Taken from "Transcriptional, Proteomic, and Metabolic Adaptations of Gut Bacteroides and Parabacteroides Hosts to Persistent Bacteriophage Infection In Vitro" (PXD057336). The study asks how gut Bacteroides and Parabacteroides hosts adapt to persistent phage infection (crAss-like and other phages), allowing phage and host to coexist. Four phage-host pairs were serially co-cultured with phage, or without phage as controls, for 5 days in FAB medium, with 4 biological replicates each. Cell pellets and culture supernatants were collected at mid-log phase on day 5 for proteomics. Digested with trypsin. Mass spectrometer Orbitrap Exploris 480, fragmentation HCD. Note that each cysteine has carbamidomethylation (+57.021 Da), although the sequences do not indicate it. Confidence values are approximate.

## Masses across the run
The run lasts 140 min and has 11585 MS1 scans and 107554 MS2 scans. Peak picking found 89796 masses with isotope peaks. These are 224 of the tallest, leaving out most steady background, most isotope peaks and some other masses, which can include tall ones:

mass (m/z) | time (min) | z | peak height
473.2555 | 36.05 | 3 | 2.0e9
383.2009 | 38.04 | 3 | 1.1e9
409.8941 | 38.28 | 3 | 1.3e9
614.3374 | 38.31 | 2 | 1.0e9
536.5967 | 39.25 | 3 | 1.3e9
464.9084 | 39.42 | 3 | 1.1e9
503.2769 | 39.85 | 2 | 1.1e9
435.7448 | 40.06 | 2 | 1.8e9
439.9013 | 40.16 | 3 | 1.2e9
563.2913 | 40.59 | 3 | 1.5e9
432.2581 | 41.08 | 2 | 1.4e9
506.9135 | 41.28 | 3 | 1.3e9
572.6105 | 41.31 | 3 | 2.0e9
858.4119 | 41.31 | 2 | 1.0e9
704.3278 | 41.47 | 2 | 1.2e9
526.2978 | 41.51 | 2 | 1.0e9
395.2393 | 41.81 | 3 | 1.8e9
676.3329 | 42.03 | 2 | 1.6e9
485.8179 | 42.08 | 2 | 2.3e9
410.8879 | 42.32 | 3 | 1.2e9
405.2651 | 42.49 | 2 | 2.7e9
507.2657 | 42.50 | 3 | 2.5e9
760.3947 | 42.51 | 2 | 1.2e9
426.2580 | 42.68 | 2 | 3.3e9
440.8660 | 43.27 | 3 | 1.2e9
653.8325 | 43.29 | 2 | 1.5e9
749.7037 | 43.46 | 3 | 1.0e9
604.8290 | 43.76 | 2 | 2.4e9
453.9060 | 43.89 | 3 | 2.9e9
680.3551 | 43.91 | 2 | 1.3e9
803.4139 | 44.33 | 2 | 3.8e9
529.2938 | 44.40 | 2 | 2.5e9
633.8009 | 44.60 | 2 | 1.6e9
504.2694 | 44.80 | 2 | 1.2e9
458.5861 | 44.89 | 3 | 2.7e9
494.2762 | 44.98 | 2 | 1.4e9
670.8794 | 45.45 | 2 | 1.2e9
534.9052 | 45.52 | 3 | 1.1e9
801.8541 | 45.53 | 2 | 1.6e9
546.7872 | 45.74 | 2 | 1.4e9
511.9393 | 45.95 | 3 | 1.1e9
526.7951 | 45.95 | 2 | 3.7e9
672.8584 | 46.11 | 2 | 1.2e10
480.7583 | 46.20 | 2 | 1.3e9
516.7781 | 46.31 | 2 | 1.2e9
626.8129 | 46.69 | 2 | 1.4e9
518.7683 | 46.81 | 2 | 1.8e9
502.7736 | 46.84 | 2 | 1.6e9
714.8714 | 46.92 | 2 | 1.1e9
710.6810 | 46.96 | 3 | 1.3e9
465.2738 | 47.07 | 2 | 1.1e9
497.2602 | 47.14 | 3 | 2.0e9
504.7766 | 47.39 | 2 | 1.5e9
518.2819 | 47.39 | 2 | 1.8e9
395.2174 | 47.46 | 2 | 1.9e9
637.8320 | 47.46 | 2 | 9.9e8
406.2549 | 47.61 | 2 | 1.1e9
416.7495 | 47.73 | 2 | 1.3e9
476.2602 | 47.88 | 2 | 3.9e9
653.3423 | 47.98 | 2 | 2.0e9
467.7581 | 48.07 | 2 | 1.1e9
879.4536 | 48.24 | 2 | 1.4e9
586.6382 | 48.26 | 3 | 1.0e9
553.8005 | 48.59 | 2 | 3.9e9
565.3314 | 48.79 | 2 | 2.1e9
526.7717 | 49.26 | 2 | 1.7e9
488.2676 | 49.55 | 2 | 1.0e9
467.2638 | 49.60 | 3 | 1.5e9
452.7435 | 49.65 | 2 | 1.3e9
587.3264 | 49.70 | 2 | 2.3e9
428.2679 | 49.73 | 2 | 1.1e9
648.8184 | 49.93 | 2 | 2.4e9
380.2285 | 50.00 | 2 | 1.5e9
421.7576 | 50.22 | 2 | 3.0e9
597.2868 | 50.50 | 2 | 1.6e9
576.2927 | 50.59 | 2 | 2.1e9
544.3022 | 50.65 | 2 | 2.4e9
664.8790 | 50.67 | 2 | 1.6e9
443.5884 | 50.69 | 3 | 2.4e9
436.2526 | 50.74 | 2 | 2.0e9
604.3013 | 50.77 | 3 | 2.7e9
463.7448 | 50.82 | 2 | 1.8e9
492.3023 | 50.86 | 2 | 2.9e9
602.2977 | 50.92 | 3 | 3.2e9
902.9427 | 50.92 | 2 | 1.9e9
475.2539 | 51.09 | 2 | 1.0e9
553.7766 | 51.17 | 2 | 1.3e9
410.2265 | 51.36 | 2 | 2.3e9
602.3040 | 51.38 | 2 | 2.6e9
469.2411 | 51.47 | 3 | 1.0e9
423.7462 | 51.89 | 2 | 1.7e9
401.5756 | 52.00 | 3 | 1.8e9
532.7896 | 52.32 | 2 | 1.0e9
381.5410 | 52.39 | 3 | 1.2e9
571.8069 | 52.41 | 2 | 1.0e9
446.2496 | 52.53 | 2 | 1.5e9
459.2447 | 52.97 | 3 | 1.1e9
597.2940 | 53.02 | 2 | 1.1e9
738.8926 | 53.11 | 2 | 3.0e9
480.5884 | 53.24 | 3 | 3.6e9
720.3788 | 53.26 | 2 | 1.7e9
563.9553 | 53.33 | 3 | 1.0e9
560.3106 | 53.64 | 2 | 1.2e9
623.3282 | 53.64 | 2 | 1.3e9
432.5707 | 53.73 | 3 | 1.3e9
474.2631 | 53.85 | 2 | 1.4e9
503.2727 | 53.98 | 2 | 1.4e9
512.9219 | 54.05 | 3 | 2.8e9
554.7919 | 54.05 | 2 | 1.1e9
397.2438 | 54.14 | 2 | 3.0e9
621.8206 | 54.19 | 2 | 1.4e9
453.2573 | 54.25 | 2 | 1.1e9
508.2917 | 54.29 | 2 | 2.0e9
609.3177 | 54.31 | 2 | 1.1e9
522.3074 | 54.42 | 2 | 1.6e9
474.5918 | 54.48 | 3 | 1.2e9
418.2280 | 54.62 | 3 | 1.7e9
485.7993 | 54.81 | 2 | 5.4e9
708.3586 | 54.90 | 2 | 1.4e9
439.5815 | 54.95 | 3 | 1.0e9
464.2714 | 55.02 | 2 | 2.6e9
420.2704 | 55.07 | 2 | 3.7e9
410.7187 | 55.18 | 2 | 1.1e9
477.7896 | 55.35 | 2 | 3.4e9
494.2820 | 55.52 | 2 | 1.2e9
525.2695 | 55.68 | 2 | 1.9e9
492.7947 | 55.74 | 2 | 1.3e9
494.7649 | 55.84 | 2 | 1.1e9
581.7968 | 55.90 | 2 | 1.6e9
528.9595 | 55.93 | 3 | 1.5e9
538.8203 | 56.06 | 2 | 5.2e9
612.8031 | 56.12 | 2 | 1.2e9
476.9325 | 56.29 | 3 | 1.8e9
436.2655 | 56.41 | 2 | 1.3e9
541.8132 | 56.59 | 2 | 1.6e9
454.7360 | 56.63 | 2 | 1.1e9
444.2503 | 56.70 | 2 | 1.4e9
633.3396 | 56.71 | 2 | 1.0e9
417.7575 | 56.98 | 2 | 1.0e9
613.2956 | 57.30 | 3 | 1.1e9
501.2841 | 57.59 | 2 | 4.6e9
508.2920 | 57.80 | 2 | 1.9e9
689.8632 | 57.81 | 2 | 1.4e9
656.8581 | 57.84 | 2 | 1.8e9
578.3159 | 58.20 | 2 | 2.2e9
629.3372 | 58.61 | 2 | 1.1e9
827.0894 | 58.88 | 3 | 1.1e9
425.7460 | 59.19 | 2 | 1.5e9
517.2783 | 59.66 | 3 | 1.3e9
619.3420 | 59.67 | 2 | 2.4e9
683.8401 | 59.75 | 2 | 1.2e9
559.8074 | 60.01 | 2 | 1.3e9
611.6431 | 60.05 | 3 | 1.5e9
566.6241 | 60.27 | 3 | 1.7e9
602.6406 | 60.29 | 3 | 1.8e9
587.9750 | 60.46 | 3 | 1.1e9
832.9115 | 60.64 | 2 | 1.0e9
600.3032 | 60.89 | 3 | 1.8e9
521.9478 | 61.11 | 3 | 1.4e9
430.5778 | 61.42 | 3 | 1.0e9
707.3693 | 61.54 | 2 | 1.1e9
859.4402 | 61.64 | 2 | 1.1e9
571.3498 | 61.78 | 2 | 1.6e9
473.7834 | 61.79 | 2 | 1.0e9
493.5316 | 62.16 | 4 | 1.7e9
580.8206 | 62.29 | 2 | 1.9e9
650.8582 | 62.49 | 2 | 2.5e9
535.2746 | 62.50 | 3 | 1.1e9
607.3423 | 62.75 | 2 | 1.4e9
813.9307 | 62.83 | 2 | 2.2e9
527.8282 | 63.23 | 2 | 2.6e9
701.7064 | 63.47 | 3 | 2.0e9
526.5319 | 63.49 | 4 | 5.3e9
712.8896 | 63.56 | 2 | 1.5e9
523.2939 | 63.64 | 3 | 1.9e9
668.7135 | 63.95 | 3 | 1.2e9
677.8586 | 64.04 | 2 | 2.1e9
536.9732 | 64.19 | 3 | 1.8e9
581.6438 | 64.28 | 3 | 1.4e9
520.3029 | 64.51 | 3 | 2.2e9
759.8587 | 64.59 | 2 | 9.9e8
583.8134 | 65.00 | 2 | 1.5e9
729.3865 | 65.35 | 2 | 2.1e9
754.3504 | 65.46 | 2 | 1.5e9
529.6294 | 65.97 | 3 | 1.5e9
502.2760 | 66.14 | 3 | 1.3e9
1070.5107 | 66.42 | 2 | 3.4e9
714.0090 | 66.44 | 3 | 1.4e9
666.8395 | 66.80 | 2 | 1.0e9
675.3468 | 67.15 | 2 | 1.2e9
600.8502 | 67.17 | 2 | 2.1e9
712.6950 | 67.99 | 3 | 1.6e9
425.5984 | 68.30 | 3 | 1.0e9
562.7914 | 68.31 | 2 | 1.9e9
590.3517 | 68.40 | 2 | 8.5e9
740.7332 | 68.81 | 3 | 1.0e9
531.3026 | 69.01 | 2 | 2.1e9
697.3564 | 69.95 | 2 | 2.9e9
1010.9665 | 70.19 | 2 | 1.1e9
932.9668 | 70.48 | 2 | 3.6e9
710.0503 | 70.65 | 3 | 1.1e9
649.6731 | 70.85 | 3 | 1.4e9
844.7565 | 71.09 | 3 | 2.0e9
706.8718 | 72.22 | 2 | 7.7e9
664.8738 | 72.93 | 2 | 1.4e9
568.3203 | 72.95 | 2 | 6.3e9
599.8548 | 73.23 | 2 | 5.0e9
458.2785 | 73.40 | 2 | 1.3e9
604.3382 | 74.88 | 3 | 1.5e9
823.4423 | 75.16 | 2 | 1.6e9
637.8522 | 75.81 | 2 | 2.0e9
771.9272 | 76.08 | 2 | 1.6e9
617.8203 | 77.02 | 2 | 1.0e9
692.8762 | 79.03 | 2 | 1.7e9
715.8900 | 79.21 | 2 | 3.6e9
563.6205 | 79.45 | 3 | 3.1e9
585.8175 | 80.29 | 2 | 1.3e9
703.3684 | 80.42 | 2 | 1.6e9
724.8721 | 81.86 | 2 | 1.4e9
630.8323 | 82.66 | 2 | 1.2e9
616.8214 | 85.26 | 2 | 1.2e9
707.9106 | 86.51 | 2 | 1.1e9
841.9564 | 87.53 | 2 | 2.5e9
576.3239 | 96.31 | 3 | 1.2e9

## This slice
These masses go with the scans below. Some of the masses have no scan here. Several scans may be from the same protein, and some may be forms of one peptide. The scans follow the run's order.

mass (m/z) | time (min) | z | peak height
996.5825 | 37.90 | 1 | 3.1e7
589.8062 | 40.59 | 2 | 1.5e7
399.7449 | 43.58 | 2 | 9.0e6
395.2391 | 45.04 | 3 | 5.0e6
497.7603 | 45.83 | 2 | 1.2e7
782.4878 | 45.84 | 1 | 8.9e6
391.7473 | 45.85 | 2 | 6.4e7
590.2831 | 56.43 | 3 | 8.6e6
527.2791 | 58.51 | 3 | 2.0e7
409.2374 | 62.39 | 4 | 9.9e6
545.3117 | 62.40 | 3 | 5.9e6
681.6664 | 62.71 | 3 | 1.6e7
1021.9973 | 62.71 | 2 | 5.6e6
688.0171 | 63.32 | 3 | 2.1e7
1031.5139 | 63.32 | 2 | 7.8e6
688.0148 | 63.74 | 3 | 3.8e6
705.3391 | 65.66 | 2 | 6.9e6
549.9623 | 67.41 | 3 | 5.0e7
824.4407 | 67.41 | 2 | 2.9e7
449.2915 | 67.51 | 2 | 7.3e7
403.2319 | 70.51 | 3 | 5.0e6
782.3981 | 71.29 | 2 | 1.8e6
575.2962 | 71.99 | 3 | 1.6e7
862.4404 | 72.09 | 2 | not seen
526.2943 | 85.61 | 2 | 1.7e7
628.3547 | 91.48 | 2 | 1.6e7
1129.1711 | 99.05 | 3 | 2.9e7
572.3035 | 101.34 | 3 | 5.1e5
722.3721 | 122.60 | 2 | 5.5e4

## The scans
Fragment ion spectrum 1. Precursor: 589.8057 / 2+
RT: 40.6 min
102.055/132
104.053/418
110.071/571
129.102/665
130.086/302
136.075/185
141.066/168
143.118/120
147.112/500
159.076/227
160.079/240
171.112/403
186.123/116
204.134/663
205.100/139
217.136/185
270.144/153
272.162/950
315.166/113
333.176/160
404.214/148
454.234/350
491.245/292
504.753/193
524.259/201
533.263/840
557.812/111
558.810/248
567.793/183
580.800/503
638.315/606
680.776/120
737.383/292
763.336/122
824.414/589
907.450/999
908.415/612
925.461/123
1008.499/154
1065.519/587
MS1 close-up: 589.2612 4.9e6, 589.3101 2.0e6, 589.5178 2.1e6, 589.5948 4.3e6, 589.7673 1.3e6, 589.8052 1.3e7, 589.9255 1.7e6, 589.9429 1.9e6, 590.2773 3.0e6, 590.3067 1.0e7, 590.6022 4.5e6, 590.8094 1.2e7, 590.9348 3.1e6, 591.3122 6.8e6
Sequence: TGLM[Oxidation]TKTPEGK
ID confidence: unlikely, 30%
Not ruled out: FLDRLNSEGK, unlikely, 10%
Annotated peaks, assuming the first: y1 (147.112); y2 (204.134); y3 (333.176); y8 (907.450); y8++ (454.234); b2 (159.076); b3 (272.162); y1-H2O (129.102); y1-NH3 (130.086); y2-H2O (186.123); y3-H2O (315.166); b2-H2O (141.066); parent-CH4SO++ (557.812); parent-H2O++ (580.800); imm. E (102.055); imm. M (104.053)

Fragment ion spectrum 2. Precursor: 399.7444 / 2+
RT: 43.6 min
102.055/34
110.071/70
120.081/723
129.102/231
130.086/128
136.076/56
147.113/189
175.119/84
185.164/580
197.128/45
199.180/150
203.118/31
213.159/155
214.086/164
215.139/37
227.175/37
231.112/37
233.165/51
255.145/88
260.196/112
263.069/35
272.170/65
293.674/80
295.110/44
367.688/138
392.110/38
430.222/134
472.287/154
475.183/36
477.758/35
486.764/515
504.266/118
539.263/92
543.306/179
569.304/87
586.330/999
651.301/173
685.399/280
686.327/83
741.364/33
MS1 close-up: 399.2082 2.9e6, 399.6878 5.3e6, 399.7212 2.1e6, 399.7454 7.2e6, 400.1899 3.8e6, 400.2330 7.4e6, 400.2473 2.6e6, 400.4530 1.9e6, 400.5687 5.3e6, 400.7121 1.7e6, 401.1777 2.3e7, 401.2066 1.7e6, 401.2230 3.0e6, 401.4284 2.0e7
Sequence: IVNSLPR
ID confidence: confident, 99%
Not ruled out: none in contention
From: a variant or close relative of RNA polymerase sigma factor (DWX27_02385, A0A3E4IPM0, Bacteroides intestinalis)
Annotated peaks: y1 (175.119); y2 (272.170); y4 (472.287); y5 (586.330); y6 (685.399); b2 (213.159); y2-NH3 (255.145); y5-NH3 (569.304); a2 (185.164)

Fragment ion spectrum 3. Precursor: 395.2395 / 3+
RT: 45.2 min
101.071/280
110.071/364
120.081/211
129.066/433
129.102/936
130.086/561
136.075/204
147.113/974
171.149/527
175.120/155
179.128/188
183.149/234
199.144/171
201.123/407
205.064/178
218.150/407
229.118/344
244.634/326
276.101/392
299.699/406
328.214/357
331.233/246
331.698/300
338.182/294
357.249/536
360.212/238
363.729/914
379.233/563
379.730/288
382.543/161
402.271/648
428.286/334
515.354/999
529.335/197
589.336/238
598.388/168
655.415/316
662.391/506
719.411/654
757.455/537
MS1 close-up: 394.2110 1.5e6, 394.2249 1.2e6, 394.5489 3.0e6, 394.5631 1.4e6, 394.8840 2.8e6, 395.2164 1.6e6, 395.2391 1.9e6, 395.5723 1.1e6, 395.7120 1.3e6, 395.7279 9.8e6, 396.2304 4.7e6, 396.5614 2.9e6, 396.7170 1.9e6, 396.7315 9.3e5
Sequence: no peptide assigned
A peptide near this m/z would explain some peaks: AGM[Oxidation]IALAK, charge 2, m/z 395.73; its peaks: b2 (129.066); y1 (147.113); y2 (218.150); b3 (276.101); y3 (331.233); y4 (402.271); y5 (515.354); y6 (662.391); y7 (719.411)

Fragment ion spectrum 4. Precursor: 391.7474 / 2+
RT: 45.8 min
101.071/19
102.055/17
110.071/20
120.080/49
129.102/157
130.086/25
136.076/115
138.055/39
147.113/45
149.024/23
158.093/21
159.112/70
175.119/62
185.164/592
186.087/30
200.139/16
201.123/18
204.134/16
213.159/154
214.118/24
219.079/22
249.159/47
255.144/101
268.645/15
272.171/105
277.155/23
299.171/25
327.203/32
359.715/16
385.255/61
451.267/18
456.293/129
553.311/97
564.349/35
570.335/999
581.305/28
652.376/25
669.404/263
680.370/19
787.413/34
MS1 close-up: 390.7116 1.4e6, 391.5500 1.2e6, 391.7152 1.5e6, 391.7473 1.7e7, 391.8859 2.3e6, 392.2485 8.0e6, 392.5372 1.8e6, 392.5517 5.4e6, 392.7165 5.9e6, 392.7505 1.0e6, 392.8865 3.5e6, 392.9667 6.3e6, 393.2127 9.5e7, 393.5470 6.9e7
Sequence: IVNALPR
ID confidence: confident, 99%
Not ruled out: none in contention
From: RNA polymerase sigma factor (DWX27_02385, A0A3E4IPM0, Bacteroides intestinalis)
Annotated peaks: y1 (175.119); y2 (272.171); y3 (385.255); y4 (456.293); y5 (570.335); y6 (669.404); b2 (213.159); b3 (327.203); y1-NH3 (158.093); y2-NH3 (255.144); y5-NH3 (553.311); y5-NH3++ (277.155); y6-NH3 (652.376); a2 (185.164); internal NA (186.087); internal VN (214.118); internal NAL (299.171)

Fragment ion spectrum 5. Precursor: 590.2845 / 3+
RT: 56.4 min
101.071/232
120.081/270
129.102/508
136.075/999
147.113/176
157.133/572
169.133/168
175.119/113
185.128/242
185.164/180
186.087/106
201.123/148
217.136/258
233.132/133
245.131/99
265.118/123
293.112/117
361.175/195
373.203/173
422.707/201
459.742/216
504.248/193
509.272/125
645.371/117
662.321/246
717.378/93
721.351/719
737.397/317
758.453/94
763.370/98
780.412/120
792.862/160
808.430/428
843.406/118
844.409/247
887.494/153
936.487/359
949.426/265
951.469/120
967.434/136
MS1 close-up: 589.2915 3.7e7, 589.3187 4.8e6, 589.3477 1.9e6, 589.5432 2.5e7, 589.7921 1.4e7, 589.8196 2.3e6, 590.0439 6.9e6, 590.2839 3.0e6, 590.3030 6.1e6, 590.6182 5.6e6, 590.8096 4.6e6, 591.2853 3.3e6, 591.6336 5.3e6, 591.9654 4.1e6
Sequence: ALDNEDKYVPDTNFK
ID confidence: probable, 90%
Not ruled out: none in contention
From: RNA polymerase sigma factor (DWX27_02385, A0A3E4IPM0, Bacteroides intestinalis)
Annotated peaks: y1 (147.113); y4 (509.272); y6 (721.351); y6++ (361.175); y13++ (792.862); b2 (185.128); b8 (949.426); y1-H2O (129.102); a2 (157.133); imm. F (120.081); imm. Y (136.075)

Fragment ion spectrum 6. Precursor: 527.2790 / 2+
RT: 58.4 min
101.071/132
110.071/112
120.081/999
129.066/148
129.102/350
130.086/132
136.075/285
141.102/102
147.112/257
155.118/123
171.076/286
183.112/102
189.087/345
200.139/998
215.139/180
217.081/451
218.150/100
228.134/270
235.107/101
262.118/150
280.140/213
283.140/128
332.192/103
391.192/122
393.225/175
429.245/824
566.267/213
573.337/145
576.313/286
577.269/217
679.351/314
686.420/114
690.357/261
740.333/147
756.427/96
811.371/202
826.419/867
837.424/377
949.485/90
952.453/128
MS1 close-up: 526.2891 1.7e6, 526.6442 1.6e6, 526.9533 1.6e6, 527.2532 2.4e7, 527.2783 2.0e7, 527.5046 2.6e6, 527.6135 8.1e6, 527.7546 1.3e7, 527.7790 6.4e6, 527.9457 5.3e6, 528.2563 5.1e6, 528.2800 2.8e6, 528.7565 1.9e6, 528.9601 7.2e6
Sequence: NIFINNYR
ID confidence: probable, 90%
Not ruled out: none in contention
From: RNA polymerase sigma factor (DWX27_02385, A0A3E4IPM0, Bacteroides intestinalis)
Annotated peaks: y4 (566.267); y5 (679.351); y6 (826.419); b2 (228.134); a2 (200.139); imm. F (120.081); imm. Y (136.075)
Probable second peptide in the scan: TDFNFPGQK, charge 2, m/z 527.25; its peaks: y1 (147.112); b2 (217.081); y3 (332.192); y4 (429.245); y5 (576.313); y6 (690.357); y7 (837.424); y8 (952.453)

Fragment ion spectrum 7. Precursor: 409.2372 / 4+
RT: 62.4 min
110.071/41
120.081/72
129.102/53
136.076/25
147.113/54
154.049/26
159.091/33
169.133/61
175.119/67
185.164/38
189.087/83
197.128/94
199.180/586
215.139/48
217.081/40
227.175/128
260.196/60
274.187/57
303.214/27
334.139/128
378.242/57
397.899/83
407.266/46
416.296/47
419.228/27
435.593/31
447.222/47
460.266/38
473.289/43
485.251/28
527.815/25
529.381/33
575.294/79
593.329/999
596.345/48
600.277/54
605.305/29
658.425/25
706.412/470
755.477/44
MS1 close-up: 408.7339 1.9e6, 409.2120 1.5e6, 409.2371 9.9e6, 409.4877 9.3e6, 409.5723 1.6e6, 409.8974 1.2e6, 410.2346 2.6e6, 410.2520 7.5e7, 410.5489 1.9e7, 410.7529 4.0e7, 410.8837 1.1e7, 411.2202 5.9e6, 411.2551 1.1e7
Sequence: SEILHGELPEIIKR
ID confidence: confident, 99%
Not ruled out: none in contention
From: Fucose isomerase (BILFYP9_03089, A0A6N2W320, Bacteroides intestinalis)
Annotated peaks: y1 (175.119); y2 (303.214); y3 (416.296); y4 (529.381); y5 (658.425); y6 (755.477); y6++ (378.242); y9++ (527.815); y10++ (596.345); y10+++ (397.899); y11+++ (435.593); y12+++ (473.289); b2 (217.081); a2 (189.087); imm. H (110.071)

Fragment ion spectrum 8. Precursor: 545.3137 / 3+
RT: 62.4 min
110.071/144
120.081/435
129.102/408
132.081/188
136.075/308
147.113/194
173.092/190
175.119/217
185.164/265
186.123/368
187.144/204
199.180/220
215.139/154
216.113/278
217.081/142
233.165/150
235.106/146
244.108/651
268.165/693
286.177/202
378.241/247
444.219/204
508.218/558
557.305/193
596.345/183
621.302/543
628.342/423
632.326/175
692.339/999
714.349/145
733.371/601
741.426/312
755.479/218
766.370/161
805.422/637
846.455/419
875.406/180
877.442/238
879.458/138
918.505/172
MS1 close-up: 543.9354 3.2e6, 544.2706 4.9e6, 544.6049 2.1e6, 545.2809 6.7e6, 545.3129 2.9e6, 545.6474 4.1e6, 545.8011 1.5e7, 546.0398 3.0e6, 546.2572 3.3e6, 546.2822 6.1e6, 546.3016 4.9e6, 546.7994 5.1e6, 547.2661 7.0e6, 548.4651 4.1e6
Same neutral mass as scan 7, in a different charge state and at about the same time. Shared peaks include scan 7's b2, y1, y6, y6++ and y10++.
Sequence: SEILHGELPEIIKR
ID confidence: probable, 90%
Not ruled out: none in contention
From: Fucose isomerase (BILFYP9_03089, A0A6N2W320, Bacteroides intestinalis)
Annotated peaks: y1 (175.119); y6 (755.479); y6++ (378.241); y10++ (596.345); b2 (217.081); b7 (766.370); b8 (879.458); imm. H (110.071)
Probable second peptide in the scan: ATILALGEM[Oxidation]R, charge 2, m/z 545.80; its peaks: b2 (173.092); b3 (286.177); y4 (508.218); y5 (621.302); y6 (692.339); y7 (805.422); y8 (918.505)

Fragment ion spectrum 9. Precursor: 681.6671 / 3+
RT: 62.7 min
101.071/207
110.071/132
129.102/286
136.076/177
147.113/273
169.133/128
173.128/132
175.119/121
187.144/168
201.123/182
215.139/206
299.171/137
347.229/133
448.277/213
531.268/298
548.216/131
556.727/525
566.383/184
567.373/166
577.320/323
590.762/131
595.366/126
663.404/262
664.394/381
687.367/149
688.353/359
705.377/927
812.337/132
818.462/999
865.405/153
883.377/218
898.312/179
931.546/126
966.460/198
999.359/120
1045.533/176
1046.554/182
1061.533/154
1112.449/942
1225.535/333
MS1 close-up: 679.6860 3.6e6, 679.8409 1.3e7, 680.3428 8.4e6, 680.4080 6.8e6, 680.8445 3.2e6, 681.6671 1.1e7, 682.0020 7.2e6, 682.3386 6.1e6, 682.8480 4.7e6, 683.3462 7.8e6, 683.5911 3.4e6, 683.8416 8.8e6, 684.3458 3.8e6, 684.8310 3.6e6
Sequence: LTSDHEEANDLLQETSLK
ID confidence: confident, 99%
Not ruled out: none in contention
From: a variant or close relative of RNA polymerase sigma factor (DWX27_02385, A0A3E4IPM0, Bacteroides intestinalis)
Annotated peaks: y1 (147.113); y3 (347.229); y4 (448.277); y5 (577.320); y6 (705.377); y7 (818.462); y8 (931.546); b2 (215.139); b7 (812.337); b8 (883.377); b10 (1112.449); b10++ (556.727); b11 (1225.535); y1-H2O (129.102); y6-H2O (687.367); y6-NH3 (688.353); b10-NH3++ (548.216); a2 (187.144); internal SL-CO (173.128); internal SL (201.123); imm. Q (101.071); imm. H (110.071)

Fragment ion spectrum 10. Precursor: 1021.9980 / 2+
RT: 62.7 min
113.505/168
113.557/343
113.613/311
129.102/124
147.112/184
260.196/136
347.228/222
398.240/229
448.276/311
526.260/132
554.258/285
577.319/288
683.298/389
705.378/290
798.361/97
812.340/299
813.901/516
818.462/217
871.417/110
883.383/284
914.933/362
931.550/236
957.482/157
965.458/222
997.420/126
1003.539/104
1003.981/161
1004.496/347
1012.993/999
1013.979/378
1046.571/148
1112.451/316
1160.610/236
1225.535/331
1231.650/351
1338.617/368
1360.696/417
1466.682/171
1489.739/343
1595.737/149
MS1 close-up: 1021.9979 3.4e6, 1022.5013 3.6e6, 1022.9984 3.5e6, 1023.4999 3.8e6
Same neutral mass as scan 9, in a different charge state and at about the same time. The peaks in common include scan 9's b11, y1, y3, y4, y5, y6, y7 and y8.
Sequence: LTSDHEEANDLLQETSLK
ID confidence: confident, 99%
Not ruled out: none in contention
From: a variant or close relative of RNA polymerase sigma factor (DWX27_02385, A0A3E4IPM0, Bacteroides intestinalis)
Annotated peaks: y1 (147.112); y2 (260.196); y3 (347.228); y4 (448.276); y5 (577.319); y6 (705.378); y7 (818.462); y8 (931.550); y9 (1046.571); y10 (1160.610); y11 (1231.650); y12 (1360.696); y13 (1489.739); y14++ (813.901); y15++ (871.417); y16++ (914.933); y17++ (965.458); b5 (554.258); b6 (683.298); b7 (812.340); b8 (883.383); b9 (997.420); b10 (1112.451); b11 (1225.535); b12 (1338.617); b13 (1466.682); b14 (1595.737); b14++ (798.361); y1-H2O (129.102); a5 (526.260); parent-H2O++ (1012.993)

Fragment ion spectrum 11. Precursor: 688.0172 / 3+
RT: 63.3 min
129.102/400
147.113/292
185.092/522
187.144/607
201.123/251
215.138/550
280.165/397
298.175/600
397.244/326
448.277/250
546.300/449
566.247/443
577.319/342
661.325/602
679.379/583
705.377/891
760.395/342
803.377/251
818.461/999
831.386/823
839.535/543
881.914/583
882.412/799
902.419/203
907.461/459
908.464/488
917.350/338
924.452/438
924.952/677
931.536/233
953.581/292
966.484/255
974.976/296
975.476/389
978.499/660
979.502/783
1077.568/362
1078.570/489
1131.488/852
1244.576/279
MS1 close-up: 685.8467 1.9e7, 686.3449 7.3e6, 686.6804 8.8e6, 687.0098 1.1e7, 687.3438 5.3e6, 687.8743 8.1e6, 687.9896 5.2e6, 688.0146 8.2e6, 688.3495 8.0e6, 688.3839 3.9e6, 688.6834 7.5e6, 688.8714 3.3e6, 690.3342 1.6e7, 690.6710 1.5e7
Sequence: LTSDREEANDLLQETSLK
ID confidence: confident, 99%
Not ruled out: none in contention
From: RNA polymerase sigma factor (DWX27_02385, A0A3E4IPM0, Bacteroides intestinalis)
Annotated peaks: y1 (147.113); y4 (448.277); y5 (577.319); y6 (705.377); y7 (818.461); y8 (931.536); y16++ (924.452); y17++ (974.976); b2 (215.138); b7 (831.386); b8 (902.419); b10 (1131.488); b10++ (566.247); b11 (1244.576); y1-H2O (129.102); a2 (187.144); y16++ iso1 (924.952); y17++ iso1 (975.476)

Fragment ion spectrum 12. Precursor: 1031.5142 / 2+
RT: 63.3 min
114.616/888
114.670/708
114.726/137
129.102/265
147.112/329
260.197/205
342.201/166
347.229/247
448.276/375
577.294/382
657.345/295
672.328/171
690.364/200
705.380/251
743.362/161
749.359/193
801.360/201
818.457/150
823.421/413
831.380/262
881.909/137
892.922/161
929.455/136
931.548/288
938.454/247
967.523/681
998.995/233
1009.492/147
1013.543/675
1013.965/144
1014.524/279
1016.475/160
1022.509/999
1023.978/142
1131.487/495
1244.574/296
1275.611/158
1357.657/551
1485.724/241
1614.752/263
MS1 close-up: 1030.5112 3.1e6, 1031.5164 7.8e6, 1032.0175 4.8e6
The same neutral mass as scan 11, at another charge and at about the same time. The peaks in common include scan 11's b7, b10, b11, y1, y4, y6, y7 and y8.
Sequence: LTSDREEANDLLQETSLK
ID confidence: confident, 99%
Not ruled out: none in contention
From: RNA polymerase sigma factor (DWX27_02385, A0A3E4IPM0, Bacteroides intestinalis)
Annotated peaks: y1 (147.112); y2 (260.197); y3 (347.229); y4 (448.276); y6 (705.380); y7 (818.457); y8 (931.548); y14++ (823.421); b7 (831.380); b9 (1016.475); b10 (1131.487); b11 (1244.574); b12 (1357.657); b13 (1485.724); b13++ (743.362); b14 (1614.752); y1-H2O (129.102); b16-H2O++ (892.922); parent-H2O++ (1022.509); internal DLL (342.201)

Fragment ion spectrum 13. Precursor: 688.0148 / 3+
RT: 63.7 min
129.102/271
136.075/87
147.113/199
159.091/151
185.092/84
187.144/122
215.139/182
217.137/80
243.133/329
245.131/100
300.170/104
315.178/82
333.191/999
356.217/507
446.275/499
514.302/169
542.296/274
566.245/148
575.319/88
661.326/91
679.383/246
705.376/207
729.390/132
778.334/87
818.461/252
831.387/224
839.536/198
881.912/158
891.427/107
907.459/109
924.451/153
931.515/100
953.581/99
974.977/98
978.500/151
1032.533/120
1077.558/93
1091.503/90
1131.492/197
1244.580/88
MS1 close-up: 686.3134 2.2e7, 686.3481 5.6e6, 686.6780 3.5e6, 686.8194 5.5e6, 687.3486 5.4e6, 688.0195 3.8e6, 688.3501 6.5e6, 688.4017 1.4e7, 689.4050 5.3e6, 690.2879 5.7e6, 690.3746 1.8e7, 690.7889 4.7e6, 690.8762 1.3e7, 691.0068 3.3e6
The same precursor as scan 11 and at about the same time. Recurring here: scan 11's b10, b10++, b11, y1, y6, y7, y16++ and y17++.
Sequence: LTSDREEANDLLQETSLK
ID confidence: probable, 90%
Not ruled out: none in contention
From: RNA polymerase sigma factor (DWX27_02385, A0A3E4IPM0, Bacteroides intestinalis)
Annotated peaks: y1 (147.113); y6 (705.376); y7 (818.461); y16++ (924.451); y17++ (974.977); b2 (215.139); b7 (831.387); b10 (1131.492); b10++ (566.245); b11 (1244.580); y1-H2O (129.102); a2 (187.144)

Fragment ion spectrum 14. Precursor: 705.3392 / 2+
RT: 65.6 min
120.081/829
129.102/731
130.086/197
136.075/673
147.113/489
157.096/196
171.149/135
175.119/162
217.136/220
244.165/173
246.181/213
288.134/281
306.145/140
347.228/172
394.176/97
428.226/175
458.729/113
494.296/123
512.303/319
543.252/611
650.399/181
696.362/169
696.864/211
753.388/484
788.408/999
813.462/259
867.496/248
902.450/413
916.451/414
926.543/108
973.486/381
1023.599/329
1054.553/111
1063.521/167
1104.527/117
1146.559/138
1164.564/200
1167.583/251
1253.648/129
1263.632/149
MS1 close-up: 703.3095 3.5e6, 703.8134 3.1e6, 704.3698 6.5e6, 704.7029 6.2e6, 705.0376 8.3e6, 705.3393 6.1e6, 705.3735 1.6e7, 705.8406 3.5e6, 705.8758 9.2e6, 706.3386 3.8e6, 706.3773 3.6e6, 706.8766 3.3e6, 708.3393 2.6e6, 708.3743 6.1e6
Sequence: ASFMANPSMINAR
ID confidence: probable, 90%
Not ruled out: none in contention
From: Fucose isomerase (BILFYP9_03089, A0A6N2W320, Bacteroides intestinalis)
Annotated peaks: y1 (175.119); y7 (788.408); y8 (902.450); y9 (973.486); y10 (1104.527); b3 (306.145); b3-H2O (288.134); imm. F (120.081)
Probable second peptide in the scan: RGVDDPLYFTVK, charge 2, m/z 705.37; its peaks: y1 (147.113); y2 (246.181); y3 (347.228); b4 (428.226); y4 (494.296); b5 (543.252); b7 (753.388); y7 (867.496); b8 (916.451); b9 (1063.521); b10 (1164.564); b11 (1263.632)

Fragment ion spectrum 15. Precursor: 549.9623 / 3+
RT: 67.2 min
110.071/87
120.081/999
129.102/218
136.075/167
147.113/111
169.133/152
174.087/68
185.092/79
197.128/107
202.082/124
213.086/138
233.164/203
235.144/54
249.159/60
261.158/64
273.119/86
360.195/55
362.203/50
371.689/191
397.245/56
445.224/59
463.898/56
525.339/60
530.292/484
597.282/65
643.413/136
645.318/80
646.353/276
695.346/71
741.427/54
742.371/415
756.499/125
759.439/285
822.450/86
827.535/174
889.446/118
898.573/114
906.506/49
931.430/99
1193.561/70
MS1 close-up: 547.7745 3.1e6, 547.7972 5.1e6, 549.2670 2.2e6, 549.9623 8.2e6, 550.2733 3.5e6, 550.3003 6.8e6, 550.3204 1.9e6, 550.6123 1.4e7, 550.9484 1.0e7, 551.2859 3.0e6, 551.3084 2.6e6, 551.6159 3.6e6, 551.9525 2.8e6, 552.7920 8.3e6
Sequence: SFKPSVIFPDPATNK
ID confidence: confident, 99%
Not ruled out: none in contention
From: Aspartate 1-decarboxylase (panD, A0A139LBR1, Bacteroides intestinalis)
Annotated peaks: y1 (147.113); y2 (261.158); y3 (362.203); y5 (530.292); y6 (645.318); y7 (742.371); y7++ (371.689); y8 (889.446); y8++ (445.224); b6 (646.353); b7 (759.439); b8 (906.506); y1-H2O (129.102); b7-H2O (741.427); internal PS (185.092); internal PD (213.086); internal PSVI (397.245); imm. F (120.081)

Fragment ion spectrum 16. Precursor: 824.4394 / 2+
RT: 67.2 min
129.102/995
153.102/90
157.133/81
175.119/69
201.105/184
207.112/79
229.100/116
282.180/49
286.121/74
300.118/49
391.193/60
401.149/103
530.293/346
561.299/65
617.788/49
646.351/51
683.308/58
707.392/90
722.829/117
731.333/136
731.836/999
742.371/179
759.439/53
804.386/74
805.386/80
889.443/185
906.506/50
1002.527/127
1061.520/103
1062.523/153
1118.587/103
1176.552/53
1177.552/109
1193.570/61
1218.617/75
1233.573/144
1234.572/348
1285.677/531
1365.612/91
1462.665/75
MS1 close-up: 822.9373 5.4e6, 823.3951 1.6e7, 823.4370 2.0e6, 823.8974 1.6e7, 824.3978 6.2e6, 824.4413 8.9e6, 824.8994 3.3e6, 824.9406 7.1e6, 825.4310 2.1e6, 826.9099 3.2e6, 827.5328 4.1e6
Same neutral mass as scan 15, in a different charge state and at about the same time. Recurring here: scan 15's b6, b7, b8, y5, y7 and y8.
Sequence: SFKPSVIFPDPATNK
ID confidence: probable, 90%
Not ruled out: none in contention
From: Aspartate 1-decarboxylase (panD, A0A139LBR1, Bacteroides intestinalis)
Annotated peaks: y5 (530.293); y7 (742.371); y8 (889.443); y9 (1002.527); y12 (1285.677); y13++ (707.392); b6 (646.351); b7 (759.439); b8 (906.506); b10 (1118.587); y1-H2O (129.102); a2 (207.112)

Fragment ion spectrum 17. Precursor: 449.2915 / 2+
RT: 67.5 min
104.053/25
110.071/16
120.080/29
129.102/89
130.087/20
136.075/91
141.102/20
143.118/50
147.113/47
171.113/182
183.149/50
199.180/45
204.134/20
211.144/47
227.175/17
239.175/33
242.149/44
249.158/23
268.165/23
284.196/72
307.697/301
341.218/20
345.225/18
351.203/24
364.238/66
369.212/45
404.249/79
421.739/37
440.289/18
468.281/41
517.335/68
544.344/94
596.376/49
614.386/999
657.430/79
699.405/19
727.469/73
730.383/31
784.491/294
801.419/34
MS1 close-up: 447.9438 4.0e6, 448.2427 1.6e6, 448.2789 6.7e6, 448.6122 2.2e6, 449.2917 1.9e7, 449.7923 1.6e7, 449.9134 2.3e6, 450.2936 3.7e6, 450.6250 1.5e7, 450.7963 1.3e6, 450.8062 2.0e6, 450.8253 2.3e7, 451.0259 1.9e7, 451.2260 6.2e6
Sequence: LGLPLGTVK
ID confidence: confident, 99%
Not ruled out: none in contention
From: RNA polymerase sigma factor (DWX27_02385, A0A3E4IPM0, Bacteroides intestinalis)
Annotated peaks: y1 (147.113); y4 (404.249); y5 (517.335); y6 (614.386); y6++ (307.697); y7 (727.469); y7++ (364.238); y8 (784.491); b2 (171.113); b3 (284.196); y1-H2O (129.102); y1-NH3 (130.087); y6-H2O (596.376); a2 (143.118); parent-H2O++ (440.289); internal LP-CO (183.149); internal LP (211.144); internal GLP (268.165); internal PLGT (369.212); internal PLGTV (468.281)

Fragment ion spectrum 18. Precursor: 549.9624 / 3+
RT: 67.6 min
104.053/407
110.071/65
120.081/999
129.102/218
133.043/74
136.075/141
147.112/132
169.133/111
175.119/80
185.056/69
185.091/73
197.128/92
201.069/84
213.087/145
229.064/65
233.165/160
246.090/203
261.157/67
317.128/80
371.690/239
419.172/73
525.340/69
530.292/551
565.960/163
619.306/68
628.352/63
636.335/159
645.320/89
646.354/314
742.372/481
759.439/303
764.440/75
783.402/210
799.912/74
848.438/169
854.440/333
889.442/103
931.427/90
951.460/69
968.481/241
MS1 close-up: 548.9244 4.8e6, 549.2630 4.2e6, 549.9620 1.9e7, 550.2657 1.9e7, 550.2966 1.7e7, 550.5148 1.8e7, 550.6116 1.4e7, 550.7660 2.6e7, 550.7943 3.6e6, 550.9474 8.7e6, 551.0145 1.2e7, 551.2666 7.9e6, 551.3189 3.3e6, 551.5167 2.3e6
Same precursor as scan 15 and at about the same time. Shared peaks include scan 15's b7, y1, y2, y5, y6, y7, y7++ and y8.
Sequence: SFKPSVIFPDPATNK
ID confidence: confident, 99%
Not ruled out: none in contention
From: Aspartate 1-decarboxylase (panD, A0A139LBR1, Bacteroides intestinalis)
Annotated peaks: y1 (147.112); y2 (261.157); y5 (530.292); y6 (645.320); y7 (742.372); y7++ (371.690); y8 (889.442); b6 (646.354); b7 (759.439); y1-H2O (129.102); internal PS (185.091); internal PD (213.087); imm. F (120.081)
Probable second peptide in the scan: MNAFENFVK, charge 2, m/z 550.27; its peaks: b2 (246.090); b3 (317.128); y5 (636.335); y6 (783.402); y7 (854.440); y8 (968.481)

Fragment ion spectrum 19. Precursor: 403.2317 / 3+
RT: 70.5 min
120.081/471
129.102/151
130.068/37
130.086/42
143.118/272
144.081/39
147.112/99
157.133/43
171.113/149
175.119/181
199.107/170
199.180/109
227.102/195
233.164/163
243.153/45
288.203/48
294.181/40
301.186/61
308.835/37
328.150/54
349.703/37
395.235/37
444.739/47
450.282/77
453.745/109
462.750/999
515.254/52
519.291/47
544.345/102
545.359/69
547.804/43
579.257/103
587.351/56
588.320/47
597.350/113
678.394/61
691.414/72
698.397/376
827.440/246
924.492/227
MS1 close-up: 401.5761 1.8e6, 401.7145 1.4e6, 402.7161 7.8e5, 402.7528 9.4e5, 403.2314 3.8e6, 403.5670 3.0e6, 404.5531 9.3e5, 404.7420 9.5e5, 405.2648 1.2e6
Sequence: LGLPETFFKR
ID confidence: confident, 99%
Not ruled out: none in contention
From: ATPase (HMPREF2531_04534, A0A139KUM1, Bacteroides intestinalis)
Annotated peaks: y1 (175.119); y3 (450.282); y4 (597.350); y5 (698.397); y5++ (349.703); y6 (827.440); y7 (924.492); y7++ (462.750); y7+++ (308.835); y8++ (519.291); y9++ (547.804); b2 (171.113); y7-H2O++ (453.745); a2 (143.118); internal PE-CO (199.107); internal PE (227.102); internal PET (328.150); imm. F (120.081)

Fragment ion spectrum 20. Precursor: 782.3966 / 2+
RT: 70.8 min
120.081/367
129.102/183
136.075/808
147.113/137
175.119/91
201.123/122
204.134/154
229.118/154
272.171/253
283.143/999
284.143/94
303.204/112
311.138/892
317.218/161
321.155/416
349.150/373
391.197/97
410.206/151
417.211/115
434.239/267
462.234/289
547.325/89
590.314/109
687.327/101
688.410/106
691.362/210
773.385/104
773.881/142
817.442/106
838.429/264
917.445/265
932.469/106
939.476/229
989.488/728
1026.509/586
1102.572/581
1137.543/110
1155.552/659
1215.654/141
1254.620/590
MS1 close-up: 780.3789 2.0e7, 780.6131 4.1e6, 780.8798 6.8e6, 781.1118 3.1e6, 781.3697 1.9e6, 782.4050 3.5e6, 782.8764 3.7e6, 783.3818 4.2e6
Sequence: AGGYILGDEGSGAVLGK
ID confidence: probable, 90%
Not ruled out: none in contention
From: ATPase (HMPREF2531_04534, A0A139KUM1, Bacteroides intestinalis)
Annotated peaks: y1 (147.113); y2 (204.134); y3 (317.218); y9 (817.442); y10 (932.469); y11 (989.488); y12 (1102.572); y13 (1215.654); b4 (349.150); b5 (462.234); y1-H2O (129.102); a4 (321.155); a5 (434.239); internal GGYI (391.197); imm. Y (136.075)

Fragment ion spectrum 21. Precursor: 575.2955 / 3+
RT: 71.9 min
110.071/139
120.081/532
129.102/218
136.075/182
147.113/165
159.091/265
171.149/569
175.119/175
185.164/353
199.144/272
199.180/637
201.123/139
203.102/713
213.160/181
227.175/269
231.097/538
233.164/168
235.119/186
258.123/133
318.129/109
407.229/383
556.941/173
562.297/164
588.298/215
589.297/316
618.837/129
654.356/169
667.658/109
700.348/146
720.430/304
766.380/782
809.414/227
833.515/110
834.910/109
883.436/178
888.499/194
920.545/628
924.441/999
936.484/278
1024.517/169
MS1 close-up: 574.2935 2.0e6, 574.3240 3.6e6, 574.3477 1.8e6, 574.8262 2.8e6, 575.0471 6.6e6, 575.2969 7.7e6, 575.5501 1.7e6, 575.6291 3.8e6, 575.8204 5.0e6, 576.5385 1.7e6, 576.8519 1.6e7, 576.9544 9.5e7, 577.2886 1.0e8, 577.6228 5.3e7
Sequence: TEWALVEDNHLIQR
ID confidence: probable, 90%
Not ruled out: none in contention
From: ATPase (HMPREF2531_04534, A0A139KUM1, Bacteroides intestinalis)
Annotated peaks: y1 (175.119); y8 (1024.517); y9++ (562.297); y10++ (618.837); y11++ (654.356); b2 (231.097); b13-H2O++ (766.380); a2 (203.102); imm. H (110.071); imm. W (159.091)
Probable second peptide in the scan: TESISLLPYK, charge 2, m/z 575.82; its peaks: y1 (147.113); b3 (318.129); y3 (407.229); y6 (720.430); y7 (833.515); y8 (920.545)

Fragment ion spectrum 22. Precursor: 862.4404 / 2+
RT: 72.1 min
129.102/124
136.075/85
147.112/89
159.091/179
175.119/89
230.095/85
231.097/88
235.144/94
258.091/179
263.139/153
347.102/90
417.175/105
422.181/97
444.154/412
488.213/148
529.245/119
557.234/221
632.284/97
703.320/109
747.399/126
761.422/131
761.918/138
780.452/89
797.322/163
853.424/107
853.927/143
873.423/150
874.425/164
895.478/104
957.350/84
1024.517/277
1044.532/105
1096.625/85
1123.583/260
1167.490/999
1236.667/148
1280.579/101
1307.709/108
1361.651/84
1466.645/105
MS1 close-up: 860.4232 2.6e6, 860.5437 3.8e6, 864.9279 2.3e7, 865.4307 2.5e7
The same neutral mass as scan 21, in a different charge state and at about the same time. Recurring here: that scan's b2, y1 and y8.
Sequence: TEWALVEDNHLIQR
ID confidence: confident, 99%
Not ruled out: none in contention
From: ATPase (HMPREF2531_04534, A0A139KUM1, Bacteroides intestinalis)
Annotated peaks: y1 (175.119); y6 (780.452); y7 (895.478); y8 (1024.517); y9 (1123.583); y10 (1236.667); y11 (1307.709); y12++ (747.399); b2 (231.097); b3 (417.175); b4 (488.213); parent-NH3++ (853.927); imm. W (159.091)

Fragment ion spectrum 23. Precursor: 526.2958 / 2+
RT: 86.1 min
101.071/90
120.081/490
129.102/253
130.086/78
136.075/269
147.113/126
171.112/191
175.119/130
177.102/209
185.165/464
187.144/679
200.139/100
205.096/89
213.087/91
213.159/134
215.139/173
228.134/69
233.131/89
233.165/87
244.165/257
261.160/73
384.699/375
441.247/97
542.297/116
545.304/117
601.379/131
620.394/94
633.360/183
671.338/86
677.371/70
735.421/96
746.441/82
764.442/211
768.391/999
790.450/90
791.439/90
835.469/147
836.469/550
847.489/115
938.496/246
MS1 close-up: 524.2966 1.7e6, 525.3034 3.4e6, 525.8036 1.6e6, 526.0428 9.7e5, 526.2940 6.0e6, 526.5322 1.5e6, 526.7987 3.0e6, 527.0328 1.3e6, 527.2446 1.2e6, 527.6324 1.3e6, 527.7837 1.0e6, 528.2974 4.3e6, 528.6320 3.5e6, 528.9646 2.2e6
Compared with scan 19, the neutral mass is about 156.10 Da lighter. The peaks in common include that scan's b2. Moved by the same mass, divided by the ion's charge: that scan's y4 to 441.247 (y3 here), y5 to 542.297 (y4 here), y6 to 671.338 (y5 here), y7 to 768.391 (y6 here), y7++ to 384.699 (y6++ here).
Sequence: LGLPETFFK
ID confidence: confident, 99%
Not ruled out: none in contention
From: ATPase (HMPREF2531_04534, A0A139KUM1, Bacteroides intestinalis)
Annotated peaks: y1 (147.113); y3 (441.247); y4 (542.297); y5 (671.338); y6 (768.391); y6++ (384.699); y8 (938.496); b2 (171.112); y1-H2O (129.102); y1-NH3 (130.086); imm. F (120.081)

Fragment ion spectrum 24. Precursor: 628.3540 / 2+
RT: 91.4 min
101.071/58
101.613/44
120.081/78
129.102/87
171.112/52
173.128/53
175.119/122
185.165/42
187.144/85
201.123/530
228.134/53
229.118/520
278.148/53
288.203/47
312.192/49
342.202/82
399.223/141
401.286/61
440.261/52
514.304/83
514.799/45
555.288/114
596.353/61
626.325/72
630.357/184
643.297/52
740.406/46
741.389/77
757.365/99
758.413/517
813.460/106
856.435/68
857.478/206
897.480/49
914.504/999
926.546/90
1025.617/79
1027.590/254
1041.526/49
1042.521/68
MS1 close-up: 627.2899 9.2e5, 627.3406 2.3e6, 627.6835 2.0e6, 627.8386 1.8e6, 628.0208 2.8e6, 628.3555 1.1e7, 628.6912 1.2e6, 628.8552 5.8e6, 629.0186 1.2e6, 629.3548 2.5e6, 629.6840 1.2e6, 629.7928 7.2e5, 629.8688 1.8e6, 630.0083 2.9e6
Sequence: DLLGVQNDLLR
ID confidence: confident, 99%
Not ruled out: none in contention
From: RNA polymerase sigma factor (DWX27_02385, A0A3E4IPM0, Bacteroides intestinalis)
Annotated peaks: y1 (175.119); y2 (288.203); y3 (401.286); y5 (630.357); y6 (758.413); y7 (857.478); y8 (914.504); y9 (1027.590); b2 (229.118); b3 (342.202); b4 (399.223); y6-NH3 (741.389); y8-NH3 (897.480); a2 (201.123); internal LG (171.112); internal VQ (228.134); imm. Q (101.071)

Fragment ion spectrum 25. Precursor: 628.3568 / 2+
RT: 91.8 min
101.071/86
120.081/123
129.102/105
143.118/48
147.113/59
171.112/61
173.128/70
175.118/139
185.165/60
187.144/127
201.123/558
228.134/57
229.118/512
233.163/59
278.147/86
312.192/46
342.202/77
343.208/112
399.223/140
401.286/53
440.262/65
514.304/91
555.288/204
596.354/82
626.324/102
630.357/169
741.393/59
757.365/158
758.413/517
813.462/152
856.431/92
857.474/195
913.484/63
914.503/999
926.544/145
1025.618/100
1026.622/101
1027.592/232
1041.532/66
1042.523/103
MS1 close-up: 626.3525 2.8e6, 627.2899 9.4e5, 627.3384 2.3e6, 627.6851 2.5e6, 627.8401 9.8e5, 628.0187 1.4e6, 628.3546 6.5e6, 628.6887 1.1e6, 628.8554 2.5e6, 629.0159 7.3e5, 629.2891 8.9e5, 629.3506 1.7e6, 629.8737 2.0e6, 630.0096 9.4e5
Same precursor as scan 24 and at about the same time. Recurring here: scan 24's b4, y1, y3, y5, y6, y7, y8 and y9.
Sequence: DLLGVQNDLLR
ID confidence: confident, 99%
Not ruled out: none in contention
From: RNA polymerase sigma factor (DWX27_02385, A0A3E4IPM0, Bacteroides intestinalis)
Annotated peaks: y1 (175.118); y3 (401.286); y5 (630.357); y6 (758.413); y7 (857.474); y8 (914.503); y9 (1027.592); b2 (229.118); b3 (342.202); b4 (399.223); y6-NH3 (741.393); a2 (201.123); internal LG-CO (143.118); internal LG (171.112); internal VQ (228.134); imm. Q (101.071)

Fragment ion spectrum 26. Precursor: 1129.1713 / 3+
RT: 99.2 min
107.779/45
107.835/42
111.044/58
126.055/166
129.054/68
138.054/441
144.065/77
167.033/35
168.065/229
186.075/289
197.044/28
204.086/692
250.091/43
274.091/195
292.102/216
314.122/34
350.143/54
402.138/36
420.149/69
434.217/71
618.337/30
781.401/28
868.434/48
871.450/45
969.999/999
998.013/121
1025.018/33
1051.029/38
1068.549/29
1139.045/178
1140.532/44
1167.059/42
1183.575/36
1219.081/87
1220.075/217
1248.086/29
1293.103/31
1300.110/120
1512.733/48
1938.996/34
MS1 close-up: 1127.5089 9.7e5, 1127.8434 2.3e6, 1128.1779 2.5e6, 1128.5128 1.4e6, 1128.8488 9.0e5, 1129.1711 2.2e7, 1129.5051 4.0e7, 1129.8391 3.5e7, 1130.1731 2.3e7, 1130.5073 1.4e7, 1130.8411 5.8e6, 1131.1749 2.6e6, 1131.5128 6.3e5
Sequence: unidentified

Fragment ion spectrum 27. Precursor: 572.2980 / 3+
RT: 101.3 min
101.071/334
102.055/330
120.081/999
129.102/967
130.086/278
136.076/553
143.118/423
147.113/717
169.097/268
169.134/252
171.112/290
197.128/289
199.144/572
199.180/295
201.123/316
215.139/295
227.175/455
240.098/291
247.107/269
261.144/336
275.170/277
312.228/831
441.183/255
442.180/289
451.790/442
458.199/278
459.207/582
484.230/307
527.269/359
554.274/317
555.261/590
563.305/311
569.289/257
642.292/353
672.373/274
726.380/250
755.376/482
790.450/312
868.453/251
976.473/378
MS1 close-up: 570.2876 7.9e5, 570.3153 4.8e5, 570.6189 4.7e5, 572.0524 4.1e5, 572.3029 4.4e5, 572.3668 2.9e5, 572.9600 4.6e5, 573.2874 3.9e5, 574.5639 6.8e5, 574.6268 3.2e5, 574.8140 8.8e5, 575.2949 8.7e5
Sequence: no reliable match

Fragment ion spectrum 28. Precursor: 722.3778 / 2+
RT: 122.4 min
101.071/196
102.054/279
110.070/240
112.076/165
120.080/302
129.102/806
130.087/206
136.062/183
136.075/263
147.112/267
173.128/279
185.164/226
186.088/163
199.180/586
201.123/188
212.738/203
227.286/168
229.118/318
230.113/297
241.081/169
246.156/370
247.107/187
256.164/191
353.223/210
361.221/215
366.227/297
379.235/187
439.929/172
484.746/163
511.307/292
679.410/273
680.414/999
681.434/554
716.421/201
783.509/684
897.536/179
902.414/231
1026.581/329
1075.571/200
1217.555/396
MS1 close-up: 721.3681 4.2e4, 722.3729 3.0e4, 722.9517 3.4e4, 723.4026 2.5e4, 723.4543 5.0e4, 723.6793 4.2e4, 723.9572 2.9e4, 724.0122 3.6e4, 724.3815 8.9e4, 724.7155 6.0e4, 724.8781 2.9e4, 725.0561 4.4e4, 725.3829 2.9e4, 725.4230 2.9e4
Sequence: not identified

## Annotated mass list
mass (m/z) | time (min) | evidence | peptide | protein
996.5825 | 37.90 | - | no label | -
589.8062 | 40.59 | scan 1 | TGLM[Oxidation]TKTPEGK (only a guess) | -
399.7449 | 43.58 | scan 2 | IVNSLPR | a variant or close relative of RNA polymerase sigma factor (A0A3E4IPM0)
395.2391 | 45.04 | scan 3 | no label | -
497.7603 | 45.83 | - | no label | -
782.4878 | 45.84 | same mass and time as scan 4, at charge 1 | IVNALPR | RNA polymerase sigma factor (A0A3E4IPM0)
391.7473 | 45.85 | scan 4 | IVNALPR | RNA polymerase sigma factor (A0A3E4IPM0)
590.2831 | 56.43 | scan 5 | ALDNEDKYVPDTNFK | RNA polymerase sigma factor (A0A3E4IPM0)
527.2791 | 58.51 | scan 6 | NIFINNYR | RNA polymerase sigma factor (A0A3E4IPM0)
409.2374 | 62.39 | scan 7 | SEILHGELPEIIKR | Fucose isomerase (A0A6N2W320)
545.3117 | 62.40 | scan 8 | SEILHGELPEIIKR | Fucose isomerase (A0A6N2W320)
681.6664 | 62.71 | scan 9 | LTSDHEEANDLLQETSLK | a variant or close relative of RNA polymerase sigma factor (A0A3E4IPM0)
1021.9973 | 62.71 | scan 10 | LTSDHEEANDLLQETSLK | a variant or close relative of RNA polymerase sigma factor (A0A3E4IPM0)
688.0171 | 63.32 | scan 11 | LTSDREEANDLLQETSLK | RNA polymerase sigma factor (A0A3E4IPM0)
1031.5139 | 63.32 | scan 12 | LTSDREEANDLLQETSLK | RNA polymerase sigma factor (A0A3E4IPM0)
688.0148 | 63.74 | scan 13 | LTSDREEANDLLQETSLK | RNA polymerase sigma factor (A0A3E4IPM0)
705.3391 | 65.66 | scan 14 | ASFMANPSMINAR | Fucose isomerase (A0A6N2W320)
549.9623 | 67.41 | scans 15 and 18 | SFKPSVIFPDPATNK | panD
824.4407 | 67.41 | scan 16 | SFKPSVIFPDPATNK | panD
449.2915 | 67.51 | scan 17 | LGLPLGTVK | RNA polymerase sigma factor (A0A3E4IPM0)
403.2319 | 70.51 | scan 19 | LGLPETFFKR | ATPase (A0A139KUM1)
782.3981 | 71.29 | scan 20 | AGGYILGDEGSGAVLGK | ATPase (A0A139KUM1)
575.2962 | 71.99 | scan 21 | TEWALVEDNHLIQR | ATPase (A0A139KUM1)
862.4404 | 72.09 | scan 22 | TEWALVEDNHLIQR | ATPase (A0A139KUM1)
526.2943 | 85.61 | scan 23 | LGLPETFFK | ATPase (A0A139KUM1)
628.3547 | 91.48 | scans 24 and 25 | DLLGVQNDLLR | RNA polymerase sigma factor (A0A3E4IPM0)
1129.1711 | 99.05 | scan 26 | no label | -
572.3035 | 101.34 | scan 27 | no label | -
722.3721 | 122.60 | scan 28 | no label | -

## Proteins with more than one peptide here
- Scans 2, 4, 5, 6, 9, 10, 11, 12, 13, 17, 24 and 25: 8 peptides of RNA polymerase sigma factor (DWX27_02385, A0A3E4IPM0, Bacteroides intestinalis) or of its close relatives.
- Scans 7, 8 and 14: 2 peptides of Fucose isomerase (BILFYP9_03089, A0A6N2W320, Bacteroides intestinalis). These scans cover residues 104-117 and 279-291 of its 411 residues.
- Scans 19, 20, 21, 22 and 23: 4 peptides of ATPase (HMPREF2531_04534, A0A139KUM1, Bacteroides intestinalis). These scans cover residues 12-25, 47-56 and 133-149 of its 282 residues.